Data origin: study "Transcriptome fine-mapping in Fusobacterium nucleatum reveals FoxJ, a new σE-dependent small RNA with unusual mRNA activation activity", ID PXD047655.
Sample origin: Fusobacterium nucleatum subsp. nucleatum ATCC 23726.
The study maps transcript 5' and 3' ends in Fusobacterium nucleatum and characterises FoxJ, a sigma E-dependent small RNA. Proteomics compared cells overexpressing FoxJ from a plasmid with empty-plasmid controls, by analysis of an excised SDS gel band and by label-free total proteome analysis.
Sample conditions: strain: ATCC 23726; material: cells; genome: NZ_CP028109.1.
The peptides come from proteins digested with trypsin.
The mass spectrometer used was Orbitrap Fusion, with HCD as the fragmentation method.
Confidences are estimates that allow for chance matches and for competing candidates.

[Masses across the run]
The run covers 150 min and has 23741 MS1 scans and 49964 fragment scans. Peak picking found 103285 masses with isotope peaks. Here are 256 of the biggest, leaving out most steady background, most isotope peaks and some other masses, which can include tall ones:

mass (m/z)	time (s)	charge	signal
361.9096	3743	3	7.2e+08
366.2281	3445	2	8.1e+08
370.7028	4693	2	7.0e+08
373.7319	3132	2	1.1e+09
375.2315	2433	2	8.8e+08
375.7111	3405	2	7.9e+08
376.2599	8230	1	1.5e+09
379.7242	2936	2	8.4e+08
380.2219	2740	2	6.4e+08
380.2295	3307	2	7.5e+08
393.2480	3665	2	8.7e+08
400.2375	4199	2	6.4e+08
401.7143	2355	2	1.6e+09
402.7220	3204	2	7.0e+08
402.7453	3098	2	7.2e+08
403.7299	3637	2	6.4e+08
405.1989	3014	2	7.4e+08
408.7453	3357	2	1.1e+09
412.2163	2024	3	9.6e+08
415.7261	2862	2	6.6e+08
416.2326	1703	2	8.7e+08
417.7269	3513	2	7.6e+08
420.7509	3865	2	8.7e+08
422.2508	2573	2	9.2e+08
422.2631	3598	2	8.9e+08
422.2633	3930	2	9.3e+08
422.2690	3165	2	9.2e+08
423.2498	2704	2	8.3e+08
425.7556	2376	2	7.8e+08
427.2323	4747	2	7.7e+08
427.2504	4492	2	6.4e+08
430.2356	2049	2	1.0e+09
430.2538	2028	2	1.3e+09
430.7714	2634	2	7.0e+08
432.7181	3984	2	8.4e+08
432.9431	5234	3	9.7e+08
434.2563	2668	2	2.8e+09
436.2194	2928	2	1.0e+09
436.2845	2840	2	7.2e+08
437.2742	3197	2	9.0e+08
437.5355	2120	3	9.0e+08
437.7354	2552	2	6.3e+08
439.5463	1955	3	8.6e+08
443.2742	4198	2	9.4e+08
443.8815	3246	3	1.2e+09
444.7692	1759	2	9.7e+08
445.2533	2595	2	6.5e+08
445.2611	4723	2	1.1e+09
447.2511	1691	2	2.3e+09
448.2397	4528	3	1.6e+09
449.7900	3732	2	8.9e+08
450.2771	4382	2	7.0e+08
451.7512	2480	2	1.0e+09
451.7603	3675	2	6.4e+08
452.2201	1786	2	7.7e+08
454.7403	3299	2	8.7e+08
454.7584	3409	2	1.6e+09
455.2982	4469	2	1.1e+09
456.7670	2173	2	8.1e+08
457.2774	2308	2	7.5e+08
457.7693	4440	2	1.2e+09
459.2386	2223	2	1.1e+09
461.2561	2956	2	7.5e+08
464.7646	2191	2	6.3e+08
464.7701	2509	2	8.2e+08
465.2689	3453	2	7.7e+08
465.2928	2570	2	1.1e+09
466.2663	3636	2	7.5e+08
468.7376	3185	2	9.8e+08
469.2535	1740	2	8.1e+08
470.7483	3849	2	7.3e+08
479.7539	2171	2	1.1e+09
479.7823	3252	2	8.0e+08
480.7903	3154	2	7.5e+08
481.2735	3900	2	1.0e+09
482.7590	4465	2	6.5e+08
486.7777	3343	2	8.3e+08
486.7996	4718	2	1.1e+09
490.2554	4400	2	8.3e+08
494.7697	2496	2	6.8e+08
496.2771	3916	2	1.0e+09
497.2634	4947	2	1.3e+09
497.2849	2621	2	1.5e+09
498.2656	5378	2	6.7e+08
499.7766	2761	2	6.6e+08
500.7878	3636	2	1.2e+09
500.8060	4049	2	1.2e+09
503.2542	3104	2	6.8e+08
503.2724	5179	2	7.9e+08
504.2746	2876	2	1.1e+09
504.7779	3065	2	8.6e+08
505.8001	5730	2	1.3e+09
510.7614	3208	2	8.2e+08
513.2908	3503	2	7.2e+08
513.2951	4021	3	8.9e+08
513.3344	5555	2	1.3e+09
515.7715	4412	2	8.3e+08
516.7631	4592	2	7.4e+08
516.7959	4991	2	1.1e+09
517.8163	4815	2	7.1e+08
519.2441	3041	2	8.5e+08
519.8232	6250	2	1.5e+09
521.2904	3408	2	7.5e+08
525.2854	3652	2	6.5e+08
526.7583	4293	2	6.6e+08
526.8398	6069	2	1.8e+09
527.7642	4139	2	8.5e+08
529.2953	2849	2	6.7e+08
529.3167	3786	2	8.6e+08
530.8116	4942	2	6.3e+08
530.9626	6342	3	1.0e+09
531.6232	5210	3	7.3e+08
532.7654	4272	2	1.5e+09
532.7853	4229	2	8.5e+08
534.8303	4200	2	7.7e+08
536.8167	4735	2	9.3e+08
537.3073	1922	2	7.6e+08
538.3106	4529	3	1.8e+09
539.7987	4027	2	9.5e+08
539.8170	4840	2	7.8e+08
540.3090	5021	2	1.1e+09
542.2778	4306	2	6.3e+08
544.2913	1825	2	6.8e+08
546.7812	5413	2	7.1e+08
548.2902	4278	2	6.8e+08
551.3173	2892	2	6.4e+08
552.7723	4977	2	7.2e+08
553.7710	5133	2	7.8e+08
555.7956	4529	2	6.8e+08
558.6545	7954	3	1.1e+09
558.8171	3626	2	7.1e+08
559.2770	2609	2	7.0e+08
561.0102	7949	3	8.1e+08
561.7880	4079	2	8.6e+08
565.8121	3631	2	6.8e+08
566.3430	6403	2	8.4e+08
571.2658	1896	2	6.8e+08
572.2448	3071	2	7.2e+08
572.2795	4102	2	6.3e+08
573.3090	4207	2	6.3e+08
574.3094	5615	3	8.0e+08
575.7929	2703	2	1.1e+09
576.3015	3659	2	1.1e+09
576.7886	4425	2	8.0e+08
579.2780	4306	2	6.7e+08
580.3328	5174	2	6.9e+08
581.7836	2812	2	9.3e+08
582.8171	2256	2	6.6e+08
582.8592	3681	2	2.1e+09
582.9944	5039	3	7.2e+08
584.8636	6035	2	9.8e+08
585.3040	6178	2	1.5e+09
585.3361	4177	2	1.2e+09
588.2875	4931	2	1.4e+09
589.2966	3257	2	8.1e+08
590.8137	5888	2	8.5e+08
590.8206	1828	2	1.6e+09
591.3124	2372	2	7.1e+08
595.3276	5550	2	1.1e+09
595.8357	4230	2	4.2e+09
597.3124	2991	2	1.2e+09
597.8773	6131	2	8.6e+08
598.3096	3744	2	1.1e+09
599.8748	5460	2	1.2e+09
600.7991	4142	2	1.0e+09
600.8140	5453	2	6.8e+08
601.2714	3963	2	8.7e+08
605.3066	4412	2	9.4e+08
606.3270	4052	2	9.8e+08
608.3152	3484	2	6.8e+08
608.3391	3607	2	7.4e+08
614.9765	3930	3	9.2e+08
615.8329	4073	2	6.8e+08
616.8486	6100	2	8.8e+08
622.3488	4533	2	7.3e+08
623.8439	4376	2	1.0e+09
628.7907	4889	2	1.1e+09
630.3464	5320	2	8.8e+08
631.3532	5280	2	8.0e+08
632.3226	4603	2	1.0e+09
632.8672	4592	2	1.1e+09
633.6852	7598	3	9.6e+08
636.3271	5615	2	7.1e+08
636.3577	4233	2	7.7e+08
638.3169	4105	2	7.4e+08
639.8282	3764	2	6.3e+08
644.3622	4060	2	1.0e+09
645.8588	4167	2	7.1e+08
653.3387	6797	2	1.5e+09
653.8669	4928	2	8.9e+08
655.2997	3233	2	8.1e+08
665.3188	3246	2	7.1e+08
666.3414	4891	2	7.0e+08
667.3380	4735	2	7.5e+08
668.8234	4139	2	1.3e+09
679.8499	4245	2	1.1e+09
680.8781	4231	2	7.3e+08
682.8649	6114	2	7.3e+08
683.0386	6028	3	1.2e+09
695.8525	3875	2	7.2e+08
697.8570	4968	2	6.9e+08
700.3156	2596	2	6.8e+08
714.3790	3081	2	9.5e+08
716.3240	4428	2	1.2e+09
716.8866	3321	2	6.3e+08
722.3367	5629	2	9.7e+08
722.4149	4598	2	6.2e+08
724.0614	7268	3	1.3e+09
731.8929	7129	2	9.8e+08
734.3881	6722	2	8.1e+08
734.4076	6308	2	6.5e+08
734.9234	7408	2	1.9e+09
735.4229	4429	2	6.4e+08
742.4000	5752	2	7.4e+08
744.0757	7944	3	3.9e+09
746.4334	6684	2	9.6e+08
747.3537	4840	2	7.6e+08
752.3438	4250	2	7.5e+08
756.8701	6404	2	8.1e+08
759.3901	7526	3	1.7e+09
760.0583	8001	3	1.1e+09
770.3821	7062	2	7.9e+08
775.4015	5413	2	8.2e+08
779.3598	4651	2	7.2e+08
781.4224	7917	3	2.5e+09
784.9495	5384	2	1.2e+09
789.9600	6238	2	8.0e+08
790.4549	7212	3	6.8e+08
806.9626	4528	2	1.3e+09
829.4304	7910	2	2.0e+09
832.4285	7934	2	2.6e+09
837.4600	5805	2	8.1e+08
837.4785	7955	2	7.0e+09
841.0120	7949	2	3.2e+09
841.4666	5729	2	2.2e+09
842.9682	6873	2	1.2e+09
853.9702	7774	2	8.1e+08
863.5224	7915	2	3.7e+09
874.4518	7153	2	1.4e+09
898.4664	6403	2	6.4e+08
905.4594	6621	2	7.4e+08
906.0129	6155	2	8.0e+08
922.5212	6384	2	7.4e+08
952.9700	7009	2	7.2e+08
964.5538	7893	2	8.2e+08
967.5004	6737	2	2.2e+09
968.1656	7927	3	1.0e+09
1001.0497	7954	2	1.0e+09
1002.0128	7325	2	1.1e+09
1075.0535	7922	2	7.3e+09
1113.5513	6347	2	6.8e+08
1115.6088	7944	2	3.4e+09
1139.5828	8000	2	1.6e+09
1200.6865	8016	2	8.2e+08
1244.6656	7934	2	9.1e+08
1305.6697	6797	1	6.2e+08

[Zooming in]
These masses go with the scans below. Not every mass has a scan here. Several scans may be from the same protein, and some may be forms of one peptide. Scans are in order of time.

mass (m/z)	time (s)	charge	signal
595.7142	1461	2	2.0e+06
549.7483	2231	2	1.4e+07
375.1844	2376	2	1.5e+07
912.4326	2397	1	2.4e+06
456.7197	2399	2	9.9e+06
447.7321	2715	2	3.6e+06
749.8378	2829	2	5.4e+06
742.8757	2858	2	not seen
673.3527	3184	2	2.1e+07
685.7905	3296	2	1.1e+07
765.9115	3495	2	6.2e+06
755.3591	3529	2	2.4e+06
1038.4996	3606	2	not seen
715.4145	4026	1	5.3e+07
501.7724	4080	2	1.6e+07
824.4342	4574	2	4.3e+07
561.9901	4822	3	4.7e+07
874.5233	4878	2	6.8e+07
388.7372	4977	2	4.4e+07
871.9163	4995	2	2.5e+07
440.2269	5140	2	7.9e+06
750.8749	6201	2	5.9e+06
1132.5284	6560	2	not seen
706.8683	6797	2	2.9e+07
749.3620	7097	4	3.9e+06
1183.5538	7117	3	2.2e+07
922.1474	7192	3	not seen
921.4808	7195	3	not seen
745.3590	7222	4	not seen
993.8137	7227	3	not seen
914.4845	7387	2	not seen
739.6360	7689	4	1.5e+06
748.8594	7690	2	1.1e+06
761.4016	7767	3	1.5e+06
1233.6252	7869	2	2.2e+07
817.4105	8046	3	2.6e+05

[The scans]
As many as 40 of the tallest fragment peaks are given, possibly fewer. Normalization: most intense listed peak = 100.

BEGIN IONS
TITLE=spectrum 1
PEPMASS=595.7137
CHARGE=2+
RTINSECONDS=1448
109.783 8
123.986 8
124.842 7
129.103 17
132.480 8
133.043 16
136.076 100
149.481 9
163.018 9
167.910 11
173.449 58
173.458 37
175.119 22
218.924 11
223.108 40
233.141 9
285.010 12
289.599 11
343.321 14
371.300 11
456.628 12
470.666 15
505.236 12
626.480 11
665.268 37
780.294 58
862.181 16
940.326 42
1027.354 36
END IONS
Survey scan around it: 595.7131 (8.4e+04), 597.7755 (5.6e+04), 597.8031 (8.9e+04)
Sequences that fit:
1. YSC(cam)DC(cam)NSER (0.99)
Marked peaks: Imm-Y at 136.076, y6+ at 780.294, y7+ at 940.326, a2+ at 223.108, y5+ at 665.268, y8+ at 1027.354, y1+ at 175.119, Imm-C(cam) at 133.043, y7++ at 470.666, y4+ at 505.236

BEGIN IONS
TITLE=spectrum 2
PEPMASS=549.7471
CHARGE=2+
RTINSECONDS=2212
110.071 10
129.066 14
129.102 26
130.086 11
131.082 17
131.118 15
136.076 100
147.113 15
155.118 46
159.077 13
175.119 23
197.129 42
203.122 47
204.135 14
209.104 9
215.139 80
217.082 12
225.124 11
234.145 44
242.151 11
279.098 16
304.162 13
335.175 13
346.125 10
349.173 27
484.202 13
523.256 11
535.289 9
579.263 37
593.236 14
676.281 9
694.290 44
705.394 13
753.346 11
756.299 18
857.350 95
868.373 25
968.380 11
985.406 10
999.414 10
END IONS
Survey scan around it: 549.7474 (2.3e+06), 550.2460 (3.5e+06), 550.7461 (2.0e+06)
Sequences that fit:
1. VMDTESTMGK (0.95)
Marked peaks: a2+ at 203.122, y1-H2O+ at 129.102, y8+ at 868.373, y1+ at 147.113, y2+ at 204.135, y3+ at 335.175, y7+ at 753.346, y5+ at 523.256, y1-NH3+ at 130.086, y9+ at 999.414
Probably co-isolated: IQTYC(cam)EER, 2+, precursor 549.75. Ions: y1+ at 175.119, b2+ at 242.151, y2+ at 304.162, y4+ at 593.236, y5+ at 756.299, y6+ at 857.350, y7+ at 985.406

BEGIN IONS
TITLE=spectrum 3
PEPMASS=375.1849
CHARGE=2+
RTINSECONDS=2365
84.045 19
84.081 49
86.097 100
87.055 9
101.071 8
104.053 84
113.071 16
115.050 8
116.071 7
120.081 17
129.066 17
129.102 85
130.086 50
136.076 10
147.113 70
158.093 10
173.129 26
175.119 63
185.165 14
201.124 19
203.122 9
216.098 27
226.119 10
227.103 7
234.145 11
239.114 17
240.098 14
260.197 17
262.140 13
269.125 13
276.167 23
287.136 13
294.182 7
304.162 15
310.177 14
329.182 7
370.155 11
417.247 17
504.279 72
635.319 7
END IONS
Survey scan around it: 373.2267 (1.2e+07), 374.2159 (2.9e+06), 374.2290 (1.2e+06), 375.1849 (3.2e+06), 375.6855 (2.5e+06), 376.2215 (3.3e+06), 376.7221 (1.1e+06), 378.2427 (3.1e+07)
Sequences that fit:
1. GGMSLER (0.98)
Marked peaks: Imm-L/I at 86.097, Imm-M at 104.053, y4+ at 504.279, y1+ at 175.119, Imm-E-H2O at 84.045, y3+ at 417.247, y2+ at 304.162, y2-NH3+ at 287.136, y1-NH3+ at 158.093, a2+ at 87.055, b2+ at 115.050, y5+ at 635.319

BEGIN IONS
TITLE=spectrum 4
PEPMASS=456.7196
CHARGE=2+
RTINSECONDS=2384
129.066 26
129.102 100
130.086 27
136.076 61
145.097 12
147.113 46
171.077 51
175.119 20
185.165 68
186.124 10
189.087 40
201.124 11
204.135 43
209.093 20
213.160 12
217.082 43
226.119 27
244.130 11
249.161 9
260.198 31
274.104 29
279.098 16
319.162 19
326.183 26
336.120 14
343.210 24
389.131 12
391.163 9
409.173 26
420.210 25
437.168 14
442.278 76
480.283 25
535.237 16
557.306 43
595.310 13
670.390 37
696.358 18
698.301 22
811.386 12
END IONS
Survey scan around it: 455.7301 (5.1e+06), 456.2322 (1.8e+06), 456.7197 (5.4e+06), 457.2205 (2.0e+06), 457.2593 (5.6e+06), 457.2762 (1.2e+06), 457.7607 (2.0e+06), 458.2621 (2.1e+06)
Sequences that fit:
1. TDTDGYIK (0.99)
Marked peaks: y1-H2O+ at 129.102, Imm-Y at 136.076, y1+ at 147.113, b2+ at 217.082, a2+ at 189.087, y2+ at 260.198, int TDG at 274.104, y1-NH3+ at 130.086, y4+ at 480.283, y6+ at 696.358, int TDGY at 437.168, int DGY at 336.120, y5+ at 595.310, int DTDG at 389.131, y7+ at 811.386

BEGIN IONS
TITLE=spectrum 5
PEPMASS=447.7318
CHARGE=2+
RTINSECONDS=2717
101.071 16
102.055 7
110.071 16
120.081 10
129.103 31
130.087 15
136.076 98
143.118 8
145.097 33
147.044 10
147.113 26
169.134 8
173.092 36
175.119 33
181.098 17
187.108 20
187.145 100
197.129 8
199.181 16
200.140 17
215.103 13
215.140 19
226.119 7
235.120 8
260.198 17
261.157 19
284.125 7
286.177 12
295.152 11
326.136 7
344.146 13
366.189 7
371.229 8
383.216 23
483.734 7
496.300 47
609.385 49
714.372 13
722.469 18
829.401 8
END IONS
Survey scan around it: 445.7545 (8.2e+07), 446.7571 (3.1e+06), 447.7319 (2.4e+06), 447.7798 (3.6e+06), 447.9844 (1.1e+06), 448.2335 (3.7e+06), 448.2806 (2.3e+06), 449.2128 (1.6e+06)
Sequences that fit:
1. YQDVEIK (0.90)
Marked peaks: Imm-Y at 136.076, y1-H2O+ at 129.103, y1+ at 147.113, y2+ at 260.198, Imm-Q at 101.071, y1-NH3+ at 130.087, y6-NH3+ at 714.372, int DVE at 344.146, y3-H2O+ at 371.229, int DVE-H2O at 326.136, Imm-E at 102.055
Probably co-isolated: TAIIIAHR, 2+, precursor 447.78. Ions: b2+ at 173.092, y1+ at 175.119, b3+ at 286.177, y3+ at 383.216, y4+ at 496.300, y5+ at 609.385, y6+ at 722.469

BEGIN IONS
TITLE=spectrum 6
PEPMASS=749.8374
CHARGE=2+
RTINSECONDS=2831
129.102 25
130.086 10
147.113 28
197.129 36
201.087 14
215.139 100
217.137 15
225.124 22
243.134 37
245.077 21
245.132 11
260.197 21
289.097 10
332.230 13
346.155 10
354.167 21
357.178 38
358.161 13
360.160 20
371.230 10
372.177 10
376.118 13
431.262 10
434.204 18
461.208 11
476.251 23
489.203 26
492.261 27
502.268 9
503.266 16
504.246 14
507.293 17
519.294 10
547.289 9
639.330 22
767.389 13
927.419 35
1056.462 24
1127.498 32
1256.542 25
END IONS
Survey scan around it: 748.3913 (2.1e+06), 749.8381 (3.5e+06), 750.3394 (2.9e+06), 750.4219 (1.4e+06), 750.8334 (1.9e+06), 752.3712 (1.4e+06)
Sequences that fit:
1. EIEAEC(cam)QFC(cam)GKK (0.99)
Marked peaks: a2+ at 215.139, b2+ at 243.134, y7+ at 927.419, y9+ at 1127.498, y1+ at 147.113, y4+ at 492.261, y10+ at 1256.542, y1-H2O+ at 129.102, y8+ at 1056.462, y5+ at 639.330, b2-H2O+ at 225.124, b3-H2O+ at 354.167, int EA at 201.087, y3+ at 332.230, y6+ at 767.389, int C(cam)Q at 289.097, b3+ at 372.177, int C(cam)GK at 346.155, y1-NH3+ at 130.086

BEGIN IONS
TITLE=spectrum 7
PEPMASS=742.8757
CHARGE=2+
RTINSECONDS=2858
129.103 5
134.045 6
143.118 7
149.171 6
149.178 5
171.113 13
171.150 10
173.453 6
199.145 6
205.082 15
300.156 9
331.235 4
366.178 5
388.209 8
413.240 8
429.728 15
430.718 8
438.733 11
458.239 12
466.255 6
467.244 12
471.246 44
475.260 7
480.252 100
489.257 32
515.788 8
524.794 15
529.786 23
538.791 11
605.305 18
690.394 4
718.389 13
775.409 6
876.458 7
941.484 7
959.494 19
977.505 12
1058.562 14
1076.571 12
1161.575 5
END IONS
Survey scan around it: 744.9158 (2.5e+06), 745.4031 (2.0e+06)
Sequences that fit: no reliable match

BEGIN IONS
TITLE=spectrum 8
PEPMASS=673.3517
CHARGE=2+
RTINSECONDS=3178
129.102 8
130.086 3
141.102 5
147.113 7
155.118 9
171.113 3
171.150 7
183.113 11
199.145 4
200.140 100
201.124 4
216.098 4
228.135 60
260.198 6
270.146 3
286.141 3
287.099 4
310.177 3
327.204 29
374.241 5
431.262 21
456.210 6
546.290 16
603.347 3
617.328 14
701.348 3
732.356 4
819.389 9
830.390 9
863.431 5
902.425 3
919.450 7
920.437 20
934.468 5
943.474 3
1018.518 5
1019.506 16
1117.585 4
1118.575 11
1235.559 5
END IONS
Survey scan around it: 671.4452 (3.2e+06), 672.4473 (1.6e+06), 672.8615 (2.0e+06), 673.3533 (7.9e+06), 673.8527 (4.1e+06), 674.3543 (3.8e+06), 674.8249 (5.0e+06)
Sequences that fit:
1. NIVVTSDAN(deam)GNIK (0.99)
Marked peaks: a2+ at 200.140, b2+ at 228.135, b3+ at 327.204, y4+ at 431.262, y9+ at 920.437, y10+ at 1019.506, y5+ at 546.290, y6+ at 617.328, y11+ at 1118.575, int VT-H2O at 183.113, y8+ at 819.389, y1-H2O+ at 129.102, int VV-CO at 171.150, y1+ at 147.113, y2+ at 260.198, y3+ at 374.241, int VT at 201.124, int VV at 199.145, y7+ at 732.356, int N(deam)GN at 287.099, b3-NH3+ at 310.177, y9-H2O+ at 902.425, y1-NH3+ at 130.086

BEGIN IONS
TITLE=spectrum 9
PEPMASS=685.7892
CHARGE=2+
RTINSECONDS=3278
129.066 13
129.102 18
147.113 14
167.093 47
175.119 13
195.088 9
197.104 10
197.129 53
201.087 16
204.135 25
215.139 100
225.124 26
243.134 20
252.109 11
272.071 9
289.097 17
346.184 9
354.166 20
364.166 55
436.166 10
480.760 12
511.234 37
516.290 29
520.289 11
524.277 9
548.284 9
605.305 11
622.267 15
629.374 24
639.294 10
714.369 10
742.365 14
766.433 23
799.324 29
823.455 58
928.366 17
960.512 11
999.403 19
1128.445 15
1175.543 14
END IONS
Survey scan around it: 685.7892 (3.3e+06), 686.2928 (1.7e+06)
Against scan 6, this peptide measures about 128.10 Da lighter. Shared peaks include scan 6's b2+ and y1+. Moved by the same mass: scan 6's y3+ to 204.135 (y2+ here), y4+ to 364.166 (y3+ here), y5+ to 511.234 (y4+ here), y6+ to 639.294 (y5+ here), y7+ to 799.324 (y6+ here).
Sequences that fit:
1. EIEAEC(cam)QFC(cam)GK (0.99)
Marked peaks: a2+ at 215.139, y3+ at 364.166, y4+ at 511.234, y6+ at 799.324, b2-H2O+ at 225.124, y2+ at 204.135, b2+ at 243.134, b3-H2O+ at 354.166, y8+ at 999.403, y1-H2O+ at 129.102, int C(cam)Q at 289.097, y7+ at 928.366, int EA at 201.087, y9+ at 1128.445, y5-NH3+ at 622.267, y1+ at 147.113, int C(cam)QF at 436.166, y5+ at 639.294

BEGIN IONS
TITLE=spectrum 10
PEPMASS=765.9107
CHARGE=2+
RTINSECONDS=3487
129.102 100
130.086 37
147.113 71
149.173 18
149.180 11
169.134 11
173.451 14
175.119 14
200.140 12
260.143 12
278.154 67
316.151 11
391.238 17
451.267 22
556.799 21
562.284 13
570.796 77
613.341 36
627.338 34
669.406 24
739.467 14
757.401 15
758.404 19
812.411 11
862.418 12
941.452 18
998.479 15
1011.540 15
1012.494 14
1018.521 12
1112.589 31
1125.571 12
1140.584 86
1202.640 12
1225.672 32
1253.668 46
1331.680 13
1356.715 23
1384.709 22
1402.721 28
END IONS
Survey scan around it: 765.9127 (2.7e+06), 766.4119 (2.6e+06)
Sequences that fit:
1. KAEAIRPMNELMK (0.99)
Marked peaks: y1-H2O+ at 129.102, b10+ at 1140.584, b10++ at 570.796, y1+ at 147.113, y2+ at 278.154, b11+ at 1253.668, y1-NH3+ at 130.086, b11++ at 627.338, a11+ at 1225.672, a10+ at 1112.589, y12+ at 1402.721, b6+ at 669.406, a12+ at 1356.715, b12+ at 1384.709, y3+ at 391.238, b9+ at 1011.540, parent-NH3++ at 757.401, b10-NH3++ at 562.284, y11+ at 1331.680, b2+ at 200.140, y8+ at 1018.521, y10+ at 1202.640, y2-H2O+ at 260.143, y7+ at 862.418

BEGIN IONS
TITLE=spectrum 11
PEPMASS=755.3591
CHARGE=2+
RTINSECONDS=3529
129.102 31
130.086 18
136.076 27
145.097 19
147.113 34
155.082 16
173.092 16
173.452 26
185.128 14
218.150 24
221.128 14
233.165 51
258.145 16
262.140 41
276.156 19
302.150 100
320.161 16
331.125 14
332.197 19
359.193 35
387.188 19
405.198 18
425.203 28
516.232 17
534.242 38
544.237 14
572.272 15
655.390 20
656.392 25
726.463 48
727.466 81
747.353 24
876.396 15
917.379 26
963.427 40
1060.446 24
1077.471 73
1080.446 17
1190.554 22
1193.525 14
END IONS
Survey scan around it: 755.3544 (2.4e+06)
Sequences that fit:
1. ATFINSENVEEEK (0.99)
Marked peaks: b3-H2O+ at 302.150, y9+ at 1077.471, y8+ at 963.427, y4+ at 534.242, y1+ at 147.113, y1-H2O+ at 129.102, y6+ at 747.353, y9-NH3+ at 1060.446, y10+ at 1190.554, y3-H2O+ at 387.188, a2+ at 145.097, y2+ at 276.156, y1-NH3+ at 130.086, y3+ at 405.198, y4-H2O+ at 516.232, b2-H2O+ at 155.082, y2-H2O+ at 258.145, b3+ at 320.161, b2+ at 173.092, y7+ at 876.396, int NSE at 331.125

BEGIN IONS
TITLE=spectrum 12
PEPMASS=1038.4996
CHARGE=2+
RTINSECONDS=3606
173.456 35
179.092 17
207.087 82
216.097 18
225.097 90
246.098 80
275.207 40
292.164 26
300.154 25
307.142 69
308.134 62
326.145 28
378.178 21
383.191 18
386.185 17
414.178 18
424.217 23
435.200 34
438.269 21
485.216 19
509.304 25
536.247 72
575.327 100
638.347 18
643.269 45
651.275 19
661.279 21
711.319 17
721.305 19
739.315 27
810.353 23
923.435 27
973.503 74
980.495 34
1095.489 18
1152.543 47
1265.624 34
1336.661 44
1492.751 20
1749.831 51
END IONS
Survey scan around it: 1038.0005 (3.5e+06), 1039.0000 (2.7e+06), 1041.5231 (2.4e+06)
Sequences that fit: no peptide assigned
Part of the spectrum fits: HSTPC(cam)GVALGDNVEEAYKK, 2+, precursor 1037.99. Ions: b2+ at 225.097, y2+ at 275.207, b3+ at 326.145, y3+ at 438.269, y4+ at 509.304, y5+ at 638.347, b7+ at 739.315, b8+ at 810.353, b9+ at 923.435, b11+ at 1095.489

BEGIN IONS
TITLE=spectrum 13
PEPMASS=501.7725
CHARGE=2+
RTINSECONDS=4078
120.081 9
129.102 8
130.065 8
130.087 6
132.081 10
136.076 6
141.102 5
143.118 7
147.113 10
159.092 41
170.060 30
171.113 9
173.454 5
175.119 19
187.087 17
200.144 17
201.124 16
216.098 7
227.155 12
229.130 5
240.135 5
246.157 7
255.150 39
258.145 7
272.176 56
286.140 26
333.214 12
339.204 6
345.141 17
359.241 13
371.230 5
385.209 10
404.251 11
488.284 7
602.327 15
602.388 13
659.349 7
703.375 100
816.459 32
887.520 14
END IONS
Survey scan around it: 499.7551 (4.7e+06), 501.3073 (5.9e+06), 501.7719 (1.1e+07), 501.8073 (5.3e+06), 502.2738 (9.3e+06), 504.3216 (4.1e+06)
Sequences that fit:
1. WITNEIAR (0.99)
Marked peaks: y6+ at 703.375, a2+ at 272.176, Imm-W at 159.092, y7+ at 816.459, y1+ at 175.119, int TNE at 345.141, y5+ at 602.327, y3+ at 359.241, int TN at 216.098, y2+ at 246.157, y4+ at 488.284, y2-NH3+ at 229.130
Probably co-isolated: IGDIVVASVK, 2+, precursor 500.81. Ions: y1+ at 147.113, b2+ at 171.113, b3+ at 286.140, y3+ at 333.214, y4+ at 404.251, y6+ at 602.388, y9+ at 887.520

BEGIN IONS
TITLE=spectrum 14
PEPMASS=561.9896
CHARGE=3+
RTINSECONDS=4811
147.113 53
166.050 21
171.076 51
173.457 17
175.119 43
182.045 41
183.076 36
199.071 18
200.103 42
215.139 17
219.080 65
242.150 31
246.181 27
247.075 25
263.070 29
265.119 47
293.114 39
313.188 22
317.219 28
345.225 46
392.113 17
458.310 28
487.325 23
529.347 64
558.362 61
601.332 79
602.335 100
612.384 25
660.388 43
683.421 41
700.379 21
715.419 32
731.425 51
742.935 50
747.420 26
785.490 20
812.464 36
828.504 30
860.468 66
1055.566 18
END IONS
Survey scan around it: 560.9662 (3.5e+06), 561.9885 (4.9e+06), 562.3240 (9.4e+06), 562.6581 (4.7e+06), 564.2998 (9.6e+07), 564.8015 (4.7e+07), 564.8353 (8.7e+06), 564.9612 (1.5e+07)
Sequences that fit: no confident match
Part of the spectrum fits: DM(ox)EAMAIGLR, 2+, precursor 561.77. Ions: y1+ at 175.119, b2+ at 263.070, y3+ at 345.225, b3+ at 392.113, y4+ at 458.310, y5+ at 529.347, y6+ at 660.388, y7+ at 731.425, y8+ at 860.468

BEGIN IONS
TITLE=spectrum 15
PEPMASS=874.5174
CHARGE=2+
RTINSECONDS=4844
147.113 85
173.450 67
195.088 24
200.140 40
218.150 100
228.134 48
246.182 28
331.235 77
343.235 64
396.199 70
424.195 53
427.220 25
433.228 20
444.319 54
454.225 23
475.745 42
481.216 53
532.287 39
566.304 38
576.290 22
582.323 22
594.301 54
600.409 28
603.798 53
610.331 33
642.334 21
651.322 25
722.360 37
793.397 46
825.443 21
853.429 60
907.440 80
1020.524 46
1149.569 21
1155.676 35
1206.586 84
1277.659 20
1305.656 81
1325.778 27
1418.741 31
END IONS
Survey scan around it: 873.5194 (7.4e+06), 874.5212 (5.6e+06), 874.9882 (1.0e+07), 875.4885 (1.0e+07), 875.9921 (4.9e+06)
Sequences that fit:
1. RGTGGVNPNPLVGAVIVK (0.90)
Marked peaks: y1+ at 147.113, b9+ at 853.429, int VGA at 228.134, b10++ at 475.745, b11++ at 532.287, b8-NH3+ at 722.360, b13++ at 610.331, y2+ at 246.182, b9++ at 427.220, b7+ at 642.334
Probably co-isolated: GATGHGLGAAGGIEGVIIAK, 2+, precursor 874.99. Ions: y2+ at 218.150, y3+ at 331.235, b5+ at 424.195, y4+ at 444.319, b6+ at 481.216, b7+ at 594.301, y6+ at 600.409, b8+ at 651.322, b10+ at 793.397, b12+ at 907.440, b13+ at 1020.524, b14+ at 1149.569, y13+ at 1155.676, b15+ at 1206.586, b16+ at 1305.656, y15+ at 1325.778, b17+ at 1418.741

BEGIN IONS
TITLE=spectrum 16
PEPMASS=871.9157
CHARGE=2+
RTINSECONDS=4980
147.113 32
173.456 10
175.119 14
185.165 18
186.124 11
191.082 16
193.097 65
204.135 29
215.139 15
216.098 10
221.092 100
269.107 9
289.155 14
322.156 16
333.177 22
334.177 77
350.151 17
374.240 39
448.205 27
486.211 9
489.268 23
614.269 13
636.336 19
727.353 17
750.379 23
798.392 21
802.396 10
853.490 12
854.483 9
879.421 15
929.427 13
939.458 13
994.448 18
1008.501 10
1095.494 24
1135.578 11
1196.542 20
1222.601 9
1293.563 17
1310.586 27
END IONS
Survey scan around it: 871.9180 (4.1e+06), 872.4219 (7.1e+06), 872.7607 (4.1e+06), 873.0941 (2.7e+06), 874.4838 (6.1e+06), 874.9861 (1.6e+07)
Sequences that fit:
1. GYLVNTTDENFDGLGK (0.99)
Marked peaks: b2+ at 221.092, b3+ at 334.177, a2+ at 193.097, y4+ at 374.240, y1+ at 147.113, y2+ at 204.135, y12+ at 1310.586, y10+ at 1095.494, y5+ at 489.268, y7+ at 750.379, y11+ at 1196.542, y6+ at 636.336, y9+ at 994.448, y12-NH3+ at 1293.563, y8+ at 879.421, y2-H2O+ at 186.124, int NT at 216.098
Probably co-isolated: YGGHAQLAMSYTISPVHTVEYYK, 3+, precursor 872.42. Ions: b5+ at 486.211, b6+ at 614.269, b7+ at 727.353, b8+ at 798.392, y6+ at 802.396, b9+ at 929.427, y7+ at 939.458, y9+ at 1135.578

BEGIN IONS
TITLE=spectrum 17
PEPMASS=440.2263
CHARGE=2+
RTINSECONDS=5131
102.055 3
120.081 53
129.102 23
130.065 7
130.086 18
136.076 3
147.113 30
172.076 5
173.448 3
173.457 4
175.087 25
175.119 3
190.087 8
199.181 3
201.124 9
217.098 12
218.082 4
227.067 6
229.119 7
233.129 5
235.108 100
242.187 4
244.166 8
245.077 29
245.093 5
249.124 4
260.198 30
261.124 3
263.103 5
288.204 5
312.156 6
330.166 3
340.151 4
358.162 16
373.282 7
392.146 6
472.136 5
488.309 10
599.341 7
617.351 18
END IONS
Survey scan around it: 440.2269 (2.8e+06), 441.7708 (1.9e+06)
Sequences that fit:
1. DFEDILK (0.99)
Marked peaks: a2+ at 235.108, Imm-F at 120.081, y1+ at 147.113, y2+ at 260.198, int ED at 245.077, y1-H2O+ at 129.102, y5+ at 617.351, y1-NH3+ at 130.086, int EDI at 358.162, y4+ at 488.309, int DI-CO at 201.124, int DI at 229.119, y3+ at 373.282, y5-H2O+ at 599.341, int ED-H2O at 227.067, b3+ at 392.146, b2+ at 263.103, b2-H2O+ at 245.093, y2-H2O+ at 242.187, int EDI-H2O at 340.151, Imm-E at 102.055

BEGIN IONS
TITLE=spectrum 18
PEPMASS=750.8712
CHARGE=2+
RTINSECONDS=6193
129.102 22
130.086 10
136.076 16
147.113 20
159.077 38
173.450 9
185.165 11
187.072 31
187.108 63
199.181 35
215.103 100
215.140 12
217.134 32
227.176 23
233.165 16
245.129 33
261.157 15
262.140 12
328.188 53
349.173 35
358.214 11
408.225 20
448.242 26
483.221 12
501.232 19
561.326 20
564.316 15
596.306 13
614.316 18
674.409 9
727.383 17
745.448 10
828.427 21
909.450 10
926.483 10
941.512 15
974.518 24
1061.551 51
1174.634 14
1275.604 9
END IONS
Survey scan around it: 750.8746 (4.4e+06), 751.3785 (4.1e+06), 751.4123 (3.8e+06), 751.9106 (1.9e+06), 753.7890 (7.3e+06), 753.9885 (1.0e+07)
Sequences that fit:
1. DAEPFLTYGVFNK (0.99)
Marked peaks: a2+ at 159.077, b2+ at 187.072, y1-H2O+ at 129.102, y7+ at 828.427, y3+ at 408.225, y1+ at 147.113, y6+ at 727.383, Imm-Y at 136.076, y2+ at 261.157, y5+ at 564.316, y8+ at 941.512, int PFL at 358.214, y1-NH3+ at 130.086

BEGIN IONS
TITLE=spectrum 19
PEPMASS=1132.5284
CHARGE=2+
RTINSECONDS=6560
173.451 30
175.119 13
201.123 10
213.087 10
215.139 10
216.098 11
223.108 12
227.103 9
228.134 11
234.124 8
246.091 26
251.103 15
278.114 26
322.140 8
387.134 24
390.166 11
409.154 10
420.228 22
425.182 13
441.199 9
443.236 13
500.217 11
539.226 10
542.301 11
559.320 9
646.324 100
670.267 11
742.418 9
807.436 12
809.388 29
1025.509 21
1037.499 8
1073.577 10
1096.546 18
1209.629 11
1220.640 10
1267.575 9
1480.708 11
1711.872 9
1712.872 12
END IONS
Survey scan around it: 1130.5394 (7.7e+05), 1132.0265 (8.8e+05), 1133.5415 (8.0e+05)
Sequences that fit:
1. SYAYGDTNGDFSMLSLVGNPR (0.90)
Marked peaks: b2+ at 251.103, y1+ at 175.119, y4+ at 443.236, a2+ at 223.108, y5+ at 542.301, y11+ at 1220.640, y10+ at 1073.577, y7+ at 742.418, b3+ at 322.140

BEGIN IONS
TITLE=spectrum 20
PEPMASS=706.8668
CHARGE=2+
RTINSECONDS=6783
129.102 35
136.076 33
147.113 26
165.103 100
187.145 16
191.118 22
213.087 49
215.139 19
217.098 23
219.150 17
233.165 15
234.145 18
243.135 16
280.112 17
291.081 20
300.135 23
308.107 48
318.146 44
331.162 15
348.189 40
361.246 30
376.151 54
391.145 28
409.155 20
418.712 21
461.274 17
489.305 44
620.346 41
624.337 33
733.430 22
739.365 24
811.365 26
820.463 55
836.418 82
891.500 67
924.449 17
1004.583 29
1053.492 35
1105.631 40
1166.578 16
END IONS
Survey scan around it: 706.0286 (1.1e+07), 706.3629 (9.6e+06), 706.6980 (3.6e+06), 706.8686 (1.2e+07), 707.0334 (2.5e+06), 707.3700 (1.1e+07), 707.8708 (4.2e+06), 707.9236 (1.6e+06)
Sequences that fit:
1. FC(cam)TLASLMGATLK (0.99)
Marked peaks: y9+ at 891.500, y8+ at 820.463, b2+ at 308.107, y5+ at 489.305, y6+ at 620.346, y11+ at 1105.631, y1-H2O+ at 129.102, y3+ at 361.246, y10+ at 1004.583, b3-H2O+ at 391.145, y1+ at 147.113, y7+ at 733.430, b3+ at 409.155, a2+ at 280.112
Probably co-isolated: KEGFGYELELIPDYLNSK, 3+, precursor 705.69. Ions: y2+ at 234.145, y3+ at 348.189, y4+ at 461.274, y5+ at 624.337, y6+ at 739.365, b7+ at 811.365, y7+ at 836.418, b8+ at 924.449, b9+ at 1053.492, b10+ at 1166.578

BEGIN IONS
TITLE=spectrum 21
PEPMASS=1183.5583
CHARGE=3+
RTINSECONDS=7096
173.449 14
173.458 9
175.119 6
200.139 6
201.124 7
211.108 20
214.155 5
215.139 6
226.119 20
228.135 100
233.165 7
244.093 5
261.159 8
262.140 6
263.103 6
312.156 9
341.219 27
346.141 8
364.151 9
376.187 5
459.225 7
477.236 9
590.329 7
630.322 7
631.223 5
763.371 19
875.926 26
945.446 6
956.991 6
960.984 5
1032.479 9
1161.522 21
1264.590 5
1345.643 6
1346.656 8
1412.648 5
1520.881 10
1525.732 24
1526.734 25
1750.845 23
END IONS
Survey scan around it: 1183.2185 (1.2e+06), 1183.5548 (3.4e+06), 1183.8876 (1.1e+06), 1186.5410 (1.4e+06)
Sequences that fit: not identified

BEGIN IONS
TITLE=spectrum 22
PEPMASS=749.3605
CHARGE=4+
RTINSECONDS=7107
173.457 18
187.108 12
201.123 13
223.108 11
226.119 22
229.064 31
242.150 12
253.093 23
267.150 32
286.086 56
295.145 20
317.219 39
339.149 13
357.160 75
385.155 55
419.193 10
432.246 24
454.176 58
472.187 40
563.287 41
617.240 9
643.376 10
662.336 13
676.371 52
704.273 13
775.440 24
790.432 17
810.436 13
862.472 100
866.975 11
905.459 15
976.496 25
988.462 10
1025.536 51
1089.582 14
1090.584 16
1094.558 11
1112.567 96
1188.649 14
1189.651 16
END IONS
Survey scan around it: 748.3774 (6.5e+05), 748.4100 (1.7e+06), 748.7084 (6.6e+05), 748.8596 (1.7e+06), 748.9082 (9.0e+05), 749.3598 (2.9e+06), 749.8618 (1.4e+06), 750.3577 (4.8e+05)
Sequences that fit:
1. FFVADTTDVIQEALDIHKYDEYSM(ox)K (0.60)
2. another sequence or form (0.40)
Marked peaks: a2+ at 267.150, b2+ at 295.145

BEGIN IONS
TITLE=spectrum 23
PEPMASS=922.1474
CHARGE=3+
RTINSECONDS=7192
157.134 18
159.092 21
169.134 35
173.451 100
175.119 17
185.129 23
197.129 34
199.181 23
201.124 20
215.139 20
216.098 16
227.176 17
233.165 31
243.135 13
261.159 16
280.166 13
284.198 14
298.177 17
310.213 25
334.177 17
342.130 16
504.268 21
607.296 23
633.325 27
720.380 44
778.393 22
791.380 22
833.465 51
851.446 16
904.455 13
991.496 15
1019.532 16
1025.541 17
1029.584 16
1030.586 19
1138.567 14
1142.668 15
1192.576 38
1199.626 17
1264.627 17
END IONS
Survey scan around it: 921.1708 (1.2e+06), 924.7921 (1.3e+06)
Sequences that fit:
1. IHGANNIIPVLIEGEPDESFIDELK selected as M+2 (0.90)
Marked peaks: b8+ at 833.465, b7+ at 720.380, y10+ at 1192.576, int IPV at 310.213, b6+ at 607.296, y4+ at 504.268, b10+ M+1 at 1030.586, y7+ at 851.446, b10+ at 1029.584, int EPD at 342.130, b19-NH3++ at 991.496, b11+ at 1142.668

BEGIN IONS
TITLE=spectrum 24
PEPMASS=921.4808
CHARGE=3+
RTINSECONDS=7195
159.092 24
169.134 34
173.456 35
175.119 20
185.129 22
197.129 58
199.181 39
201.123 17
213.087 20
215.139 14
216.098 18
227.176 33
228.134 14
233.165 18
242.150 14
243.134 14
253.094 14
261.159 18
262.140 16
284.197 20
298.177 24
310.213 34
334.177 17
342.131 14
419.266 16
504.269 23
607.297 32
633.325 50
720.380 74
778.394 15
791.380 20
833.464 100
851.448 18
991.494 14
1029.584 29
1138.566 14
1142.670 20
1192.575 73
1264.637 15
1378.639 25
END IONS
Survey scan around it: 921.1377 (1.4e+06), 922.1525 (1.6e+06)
Sequences that fit:
1. IHGANNIIPVLIEGEPDESFIDELK (0.90)
Marked peaks: b8+ at 833.464, b7+ at 720.380, y10+ at 1192.575, int IPV at 310.213, b6+ at 607.297, b10+ at 1029.584, y12+ at 1378.639, y4+ at 504.269, b11+ at 1142.670, y7+ at 851.448, b19-NH3++ at 991.494, int EPD at 342.131

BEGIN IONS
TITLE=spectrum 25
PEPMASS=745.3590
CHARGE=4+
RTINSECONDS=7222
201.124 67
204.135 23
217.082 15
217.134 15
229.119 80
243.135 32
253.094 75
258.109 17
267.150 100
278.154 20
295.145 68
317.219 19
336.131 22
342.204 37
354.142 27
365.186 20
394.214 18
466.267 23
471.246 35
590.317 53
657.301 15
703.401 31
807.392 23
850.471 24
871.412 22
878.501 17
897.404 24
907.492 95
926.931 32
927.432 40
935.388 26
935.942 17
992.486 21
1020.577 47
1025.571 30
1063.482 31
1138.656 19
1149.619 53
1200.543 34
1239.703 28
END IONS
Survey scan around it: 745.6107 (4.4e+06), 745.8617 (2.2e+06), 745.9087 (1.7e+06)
Sequences that fit:
1. FFVADTTDVIQEALDIHKYDEYSMK (0.90)
Marked peaks: a2+ at 267.150, b2+ at 295.145, y15-NH3++ M+1 at 927.432, int LDI at 342.204, y9+ at 1200.543, y15-NH3++ at 926.931, y8+ at 1063.482, y7+ at 935.388, b8+ at 897.404, y14++ at 871.412, y2+ at 278.154, y3+ at 365.186, b3+ at 394.214, y5+ at 657.301

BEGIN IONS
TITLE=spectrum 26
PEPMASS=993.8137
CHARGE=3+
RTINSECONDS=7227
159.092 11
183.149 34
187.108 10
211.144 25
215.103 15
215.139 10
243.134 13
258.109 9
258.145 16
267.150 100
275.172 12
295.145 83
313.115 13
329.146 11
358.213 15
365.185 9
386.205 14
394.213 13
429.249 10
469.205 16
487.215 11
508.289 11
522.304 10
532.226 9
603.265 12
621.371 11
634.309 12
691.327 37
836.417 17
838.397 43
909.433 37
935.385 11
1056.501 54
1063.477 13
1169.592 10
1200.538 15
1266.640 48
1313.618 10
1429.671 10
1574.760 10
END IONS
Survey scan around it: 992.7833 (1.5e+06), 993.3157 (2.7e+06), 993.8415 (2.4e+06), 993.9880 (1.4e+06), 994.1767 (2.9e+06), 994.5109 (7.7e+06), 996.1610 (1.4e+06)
Sequences that fit:
1. FFVADTTDVIQEALDIHKYDEYSMK selected as M+1 (0.90)
Marked peaks: a2+ at 267.150, b2+ at 295.145, y9+ at 1200.538, b3+ at 394.213, y8+ at 1063.477, y7+ at 935.385, y5++ at 329.146, y10+ at 1313.618, y3+ at 365.185

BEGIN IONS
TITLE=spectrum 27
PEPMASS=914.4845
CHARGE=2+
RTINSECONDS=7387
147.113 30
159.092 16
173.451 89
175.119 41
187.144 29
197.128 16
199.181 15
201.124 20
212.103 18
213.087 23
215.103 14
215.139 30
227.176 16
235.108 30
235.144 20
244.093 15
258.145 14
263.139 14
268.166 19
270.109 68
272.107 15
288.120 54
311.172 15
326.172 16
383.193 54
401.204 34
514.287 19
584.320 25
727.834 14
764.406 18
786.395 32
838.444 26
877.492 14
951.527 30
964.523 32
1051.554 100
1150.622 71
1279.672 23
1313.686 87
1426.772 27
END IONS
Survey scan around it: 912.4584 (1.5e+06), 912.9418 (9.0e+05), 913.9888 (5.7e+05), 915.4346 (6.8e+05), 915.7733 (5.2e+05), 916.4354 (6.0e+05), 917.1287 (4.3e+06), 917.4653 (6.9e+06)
Sequences that fit:
1. DATLLYVSSLNNFITR selected as M+1 (0.99)
Marked peaks: y9+ at 1051.554, y11+ at 1313.686, y10+ at 1150.622, b3-H2O+ at 270.109, b3+ at 288.120, b4-H2O+ at 383.193, y1+ at 175.119, b4+ at 401.204, y8+ at 964.523, int TL at 215.139, int TL-CO at 187.144, y12+ at 1426.772, int YV-CO at 235.144, int SL at 201.124, b5+ at 514.287, y6+ at 764.406, int TL-H2O at 197.128, int LL at 227.176, int LL-CO at 199.181, y7+ at 877.492, int YV at 263.139

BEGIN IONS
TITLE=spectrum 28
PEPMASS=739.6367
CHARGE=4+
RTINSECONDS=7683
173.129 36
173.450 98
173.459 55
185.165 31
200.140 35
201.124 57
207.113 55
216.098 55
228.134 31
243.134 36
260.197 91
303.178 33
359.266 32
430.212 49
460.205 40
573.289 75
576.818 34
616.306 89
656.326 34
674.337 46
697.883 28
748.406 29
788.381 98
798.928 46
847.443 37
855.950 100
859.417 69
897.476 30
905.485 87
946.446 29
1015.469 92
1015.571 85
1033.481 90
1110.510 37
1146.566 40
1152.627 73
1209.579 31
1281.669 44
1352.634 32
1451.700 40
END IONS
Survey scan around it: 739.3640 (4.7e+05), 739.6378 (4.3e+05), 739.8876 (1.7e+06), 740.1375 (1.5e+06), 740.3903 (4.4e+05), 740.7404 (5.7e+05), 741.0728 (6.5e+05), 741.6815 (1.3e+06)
Sequences that fit: unidentified

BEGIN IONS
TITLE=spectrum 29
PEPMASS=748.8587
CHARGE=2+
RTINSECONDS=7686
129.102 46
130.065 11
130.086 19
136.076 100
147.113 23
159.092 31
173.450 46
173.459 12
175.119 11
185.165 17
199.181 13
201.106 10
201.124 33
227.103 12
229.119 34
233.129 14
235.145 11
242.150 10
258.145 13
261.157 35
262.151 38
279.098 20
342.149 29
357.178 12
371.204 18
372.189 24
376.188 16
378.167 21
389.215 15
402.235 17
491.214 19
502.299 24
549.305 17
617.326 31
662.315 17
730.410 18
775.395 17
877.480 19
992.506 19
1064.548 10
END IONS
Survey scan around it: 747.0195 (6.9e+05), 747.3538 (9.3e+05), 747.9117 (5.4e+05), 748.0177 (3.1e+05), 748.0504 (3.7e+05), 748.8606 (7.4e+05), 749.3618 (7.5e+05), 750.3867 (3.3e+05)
Sequences that fit:
1. C(pyrocam)VVYDFLDIQNK (0.70)
2. another sequence or form (0.30)
Marked peaks: Imm-Y at 136.076, y1-H2O+ at 129.102, y2+ at 261.157, y5+ at 617.326, b3+ at 342.149, y3-NH3+ at 372.189, y4+ at 502.299, y1+ at 147.113, int VYD at 378.167, y1-NH3+ at 130.086, y7+ at 877.480, int DFLD at 491.214, y8+ at 992.506, y6+ at 730.410, y3-H2O+ at 371.204, int DFL at 376.188, y3+ at 389.215, int DIQ at 357.178

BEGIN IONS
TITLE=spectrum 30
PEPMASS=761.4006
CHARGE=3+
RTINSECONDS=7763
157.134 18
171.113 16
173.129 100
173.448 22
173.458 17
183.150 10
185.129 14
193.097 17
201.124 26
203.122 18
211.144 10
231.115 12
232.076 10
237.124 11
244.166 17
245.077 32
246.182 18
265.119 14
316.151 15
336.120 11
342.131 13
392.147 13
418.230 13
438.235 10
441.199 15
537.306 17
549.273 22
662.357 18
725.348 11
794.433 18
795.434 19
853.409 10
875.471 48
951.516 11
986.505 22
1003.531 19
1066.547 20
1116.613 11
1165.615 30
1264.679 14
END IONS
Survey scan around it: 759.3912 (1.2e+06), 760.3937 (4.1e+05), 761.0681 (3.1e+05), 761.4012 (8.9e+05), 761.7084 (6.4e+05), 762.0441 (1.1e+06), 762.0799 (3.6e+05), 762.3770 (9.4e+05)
Sequences that fit: unidentified
Part of the spectrum fits: SLDEFYTYVVDEATIKFDK, 3+, precursor 761.71. Ions: b2+ at 201.124, b3+ at 316.151, y4+ at 537.306, y8+ at 951.516, y9+ at 1066.547, y10+ at 1165.615, y11+ at 1264.679

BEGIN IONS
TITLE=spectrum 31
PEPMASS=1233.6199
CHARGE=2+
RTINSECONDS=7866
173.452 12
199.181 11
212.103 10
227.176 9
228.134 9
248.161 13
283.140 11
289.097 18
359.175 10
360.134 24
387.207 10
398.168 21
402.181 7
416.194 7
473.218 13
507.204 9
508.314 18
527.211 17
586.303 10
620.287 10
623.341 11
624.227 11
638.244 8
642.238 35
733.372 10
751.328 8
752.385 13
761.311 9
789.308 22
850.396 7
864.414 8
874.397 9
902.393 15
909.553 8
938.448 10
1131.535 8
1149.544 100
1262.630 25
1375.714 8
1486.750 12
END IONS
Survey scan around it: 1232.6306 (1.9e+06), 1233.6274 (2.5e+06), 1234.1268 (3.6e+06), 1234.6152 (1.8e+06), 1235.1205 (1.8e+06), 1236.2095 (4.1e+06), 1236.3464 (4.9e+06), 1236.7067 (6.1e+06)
Sequences that fit:
1. ILC(cam)AGAFMVQLLPNADEDFITK (0.99)
Marked peaks: y10+ at 1149.544, int PNADED at 642.238, y11+ at 1262.630, int C(cam)AGA at 360.134, int PNAD at 398.168, y4+ at 508.314, int C(cam)AG at 289.097, int PNADE at 527.211, y2+ at 248.161, y6+ at 752.385, y13-NH3+ at 1486.750, y5+ at 623.341, a2+ at 199.181, int PNA at 283.140, b3+ at 387.207, int PN at 212.103, b6+ at 586.303, b7+ at 733.372, int MVQ at 359.175, y8+ at 938.448, b2+ at 227.176, int VQ at 228.134, y10-H2O+ at 1131.535, y12+ at 1375.714, b8+ at 864.414, int LC(cam)AG at 402.181

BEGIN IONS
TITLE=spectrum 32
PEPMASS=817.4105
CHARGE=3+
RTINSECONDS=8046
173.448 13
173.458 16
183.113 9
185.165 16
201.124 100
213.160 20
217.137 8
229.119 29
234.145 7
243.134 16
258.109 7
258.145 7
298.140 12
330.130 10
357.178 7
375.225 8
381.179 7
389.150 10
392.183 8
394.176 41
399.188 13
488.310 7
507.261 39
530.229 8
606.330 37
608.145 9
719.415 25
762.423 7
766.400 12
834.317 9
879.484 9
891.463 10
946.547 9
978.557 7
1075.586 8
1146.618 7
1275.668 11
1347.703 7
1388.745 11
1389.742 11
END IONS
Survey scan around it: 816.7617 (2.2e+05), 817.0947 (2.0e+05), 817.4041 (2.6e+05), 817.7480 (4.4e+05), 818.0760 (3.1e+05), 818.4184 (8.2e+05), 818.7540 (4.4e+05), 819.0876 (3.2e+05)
Sequences that fit:
1. DLSTMIEEAIANSENLIVIC(cam)SK (0.90)
Marked peaks: a2+ at 201.124, y3+ at 394.176, y4+ at 507.261, y5+ at 606.330, b2+ at 229.119, y6+ at 719.415, int IV at 213.160, int IE at 243.134, int IV-CO at 185.165, b4-H2O+ at 399.188, b3-H2O+ at 298.140, int EEA at 330.130, y8+ at 946.547, y9+ at 1075.586, b5-H2O+ at 530.229, y12+ at 1347.703, y2+ at 234.145, int ENL at 357.178

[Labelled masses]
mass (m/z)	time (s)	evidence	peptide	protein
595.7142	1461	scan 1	YSC(cam)DC(cam)NSER	hslO
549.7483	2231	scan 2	VMDTESTMGK	WD domain, G-beta repeat protein (D5RBL9)
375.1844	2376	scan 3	GGMSLER	hslO
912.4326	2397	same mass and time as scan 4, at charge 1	TDTDGYIK	hslO
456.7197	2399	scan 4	TDTDGYIK	hslO
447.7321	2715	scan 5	YQDVEIK	Uncharacterized protein (D5RCU0)
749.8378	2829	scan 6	EIEAEC(cam)QFC(cam)GKK	hslO
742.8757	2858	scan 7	unassigned	-
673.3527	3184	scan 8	NIVVTSDAN(deam)GNIK	hslO
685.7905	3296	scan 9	EIEAEC(cam)QFC(cam)GK	hslO
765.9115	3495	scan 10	KAEAIRPMNELMK	hslO
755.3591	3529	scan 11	ATFINSENVEEEK	WD domain, G-beta repeat protein (D5RBL9)
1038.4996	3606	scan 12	unassigned	-
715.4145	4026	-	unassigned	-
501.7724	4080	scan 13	WITNEIAR	ribD
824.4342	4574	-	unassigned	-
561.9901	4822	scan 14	unassigned	-
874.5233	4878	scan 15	RGTGGVNPNPLVGAVIVK	ribD
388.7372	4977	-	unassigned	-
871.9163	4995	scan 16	GYLVNTTDENFDGLGK	hslO
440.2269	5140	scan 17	DFEDILK	hslO
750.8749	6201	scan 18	DAEPFLTYGVFNK	Uncharacterized protein (D5RCU0)
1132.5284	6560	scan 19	SYAYGDTNGDFSMLSLVGNPR	phosphoserine phosphatase (D5RED2)
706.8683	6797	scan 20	FC(cam)TLASLMGATLK	hslO
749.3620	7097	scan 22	FFVADTTDVIQEALDIHKYDEYSM(ox)K (uncertain)	hslO, if the peptide is right
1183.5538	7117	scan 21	unassigned	-
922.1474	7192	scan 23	IHGANNIIPVLIEGEPDESFIDELK selected as M+2	WD domain, G-beta repeat protein (D5RBL9)
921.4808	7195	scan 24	IHGANNIIPVLIEGEPDESFIDELK	WD domain, G-beta repeat protein (D5RBL9)
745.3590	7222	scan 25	FFVADTTDVIQEALDIHKYDEYSMK	hslO
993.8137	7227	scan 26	FFVADTTDVIQEALDIHKYDEYSMK selected as M+1	hslO
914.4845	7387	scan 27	DATLLYVSSLNNFITR selected as M+1	WD domain, G-beta repeat protein (D5RBL9)
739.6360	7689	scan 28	unassigned	-
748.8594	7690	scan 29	C(pyrocam)VVYDFLDIQNK (uncertain)	Uncharacterized protein (D5RCU0), if the peptide is right
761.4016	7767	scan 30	unassigned	-
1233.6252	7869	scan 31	ILC(cam)AGAFMVQLLPNADEDFITK	hslO
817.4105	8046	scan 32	DLSTMIEEAIANSENLIVIC(cam)SK	WD domain, G-beta repeat protein (D5RBL9)

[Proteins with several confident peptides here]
- Scans 1, 3, 4, 6, 8, 9, 10, 16, 17, 20, 25, 26 and 31: 12 peptides of Chaperonin HslO (hslO, D5RF94). These scans cover residues 14-38, 43-55, 64-100, 156-177, 181-200, 230-238, 260-271 and 278-284 of its 285 residues. Scan 22 may belong here too.
- Scans 2, 11, 23, 24, 27 and 32: 5 peptides of WD domain, G-beta repeat protein (HMPREF0397_0604, D5RBL9). These scans cover residues 75-96, 114-138, 142-154, 559-574 and 679-688 of its 1018 residues.
- Scans 5 and 18: 2 peptides of Uncharacterized protein (HMPREF0397_1025, D5RCU0). These scans cover residues 98-104 and 139-151 of its 176 residues. Scan 29 may belong here too.
- Scans 13 and 15: 2 peptides of Riboflavin biosynthesis protein RibD (ribD, D5RAX3). These scans cover residues 19-36 and 173-180 of its 369 residues.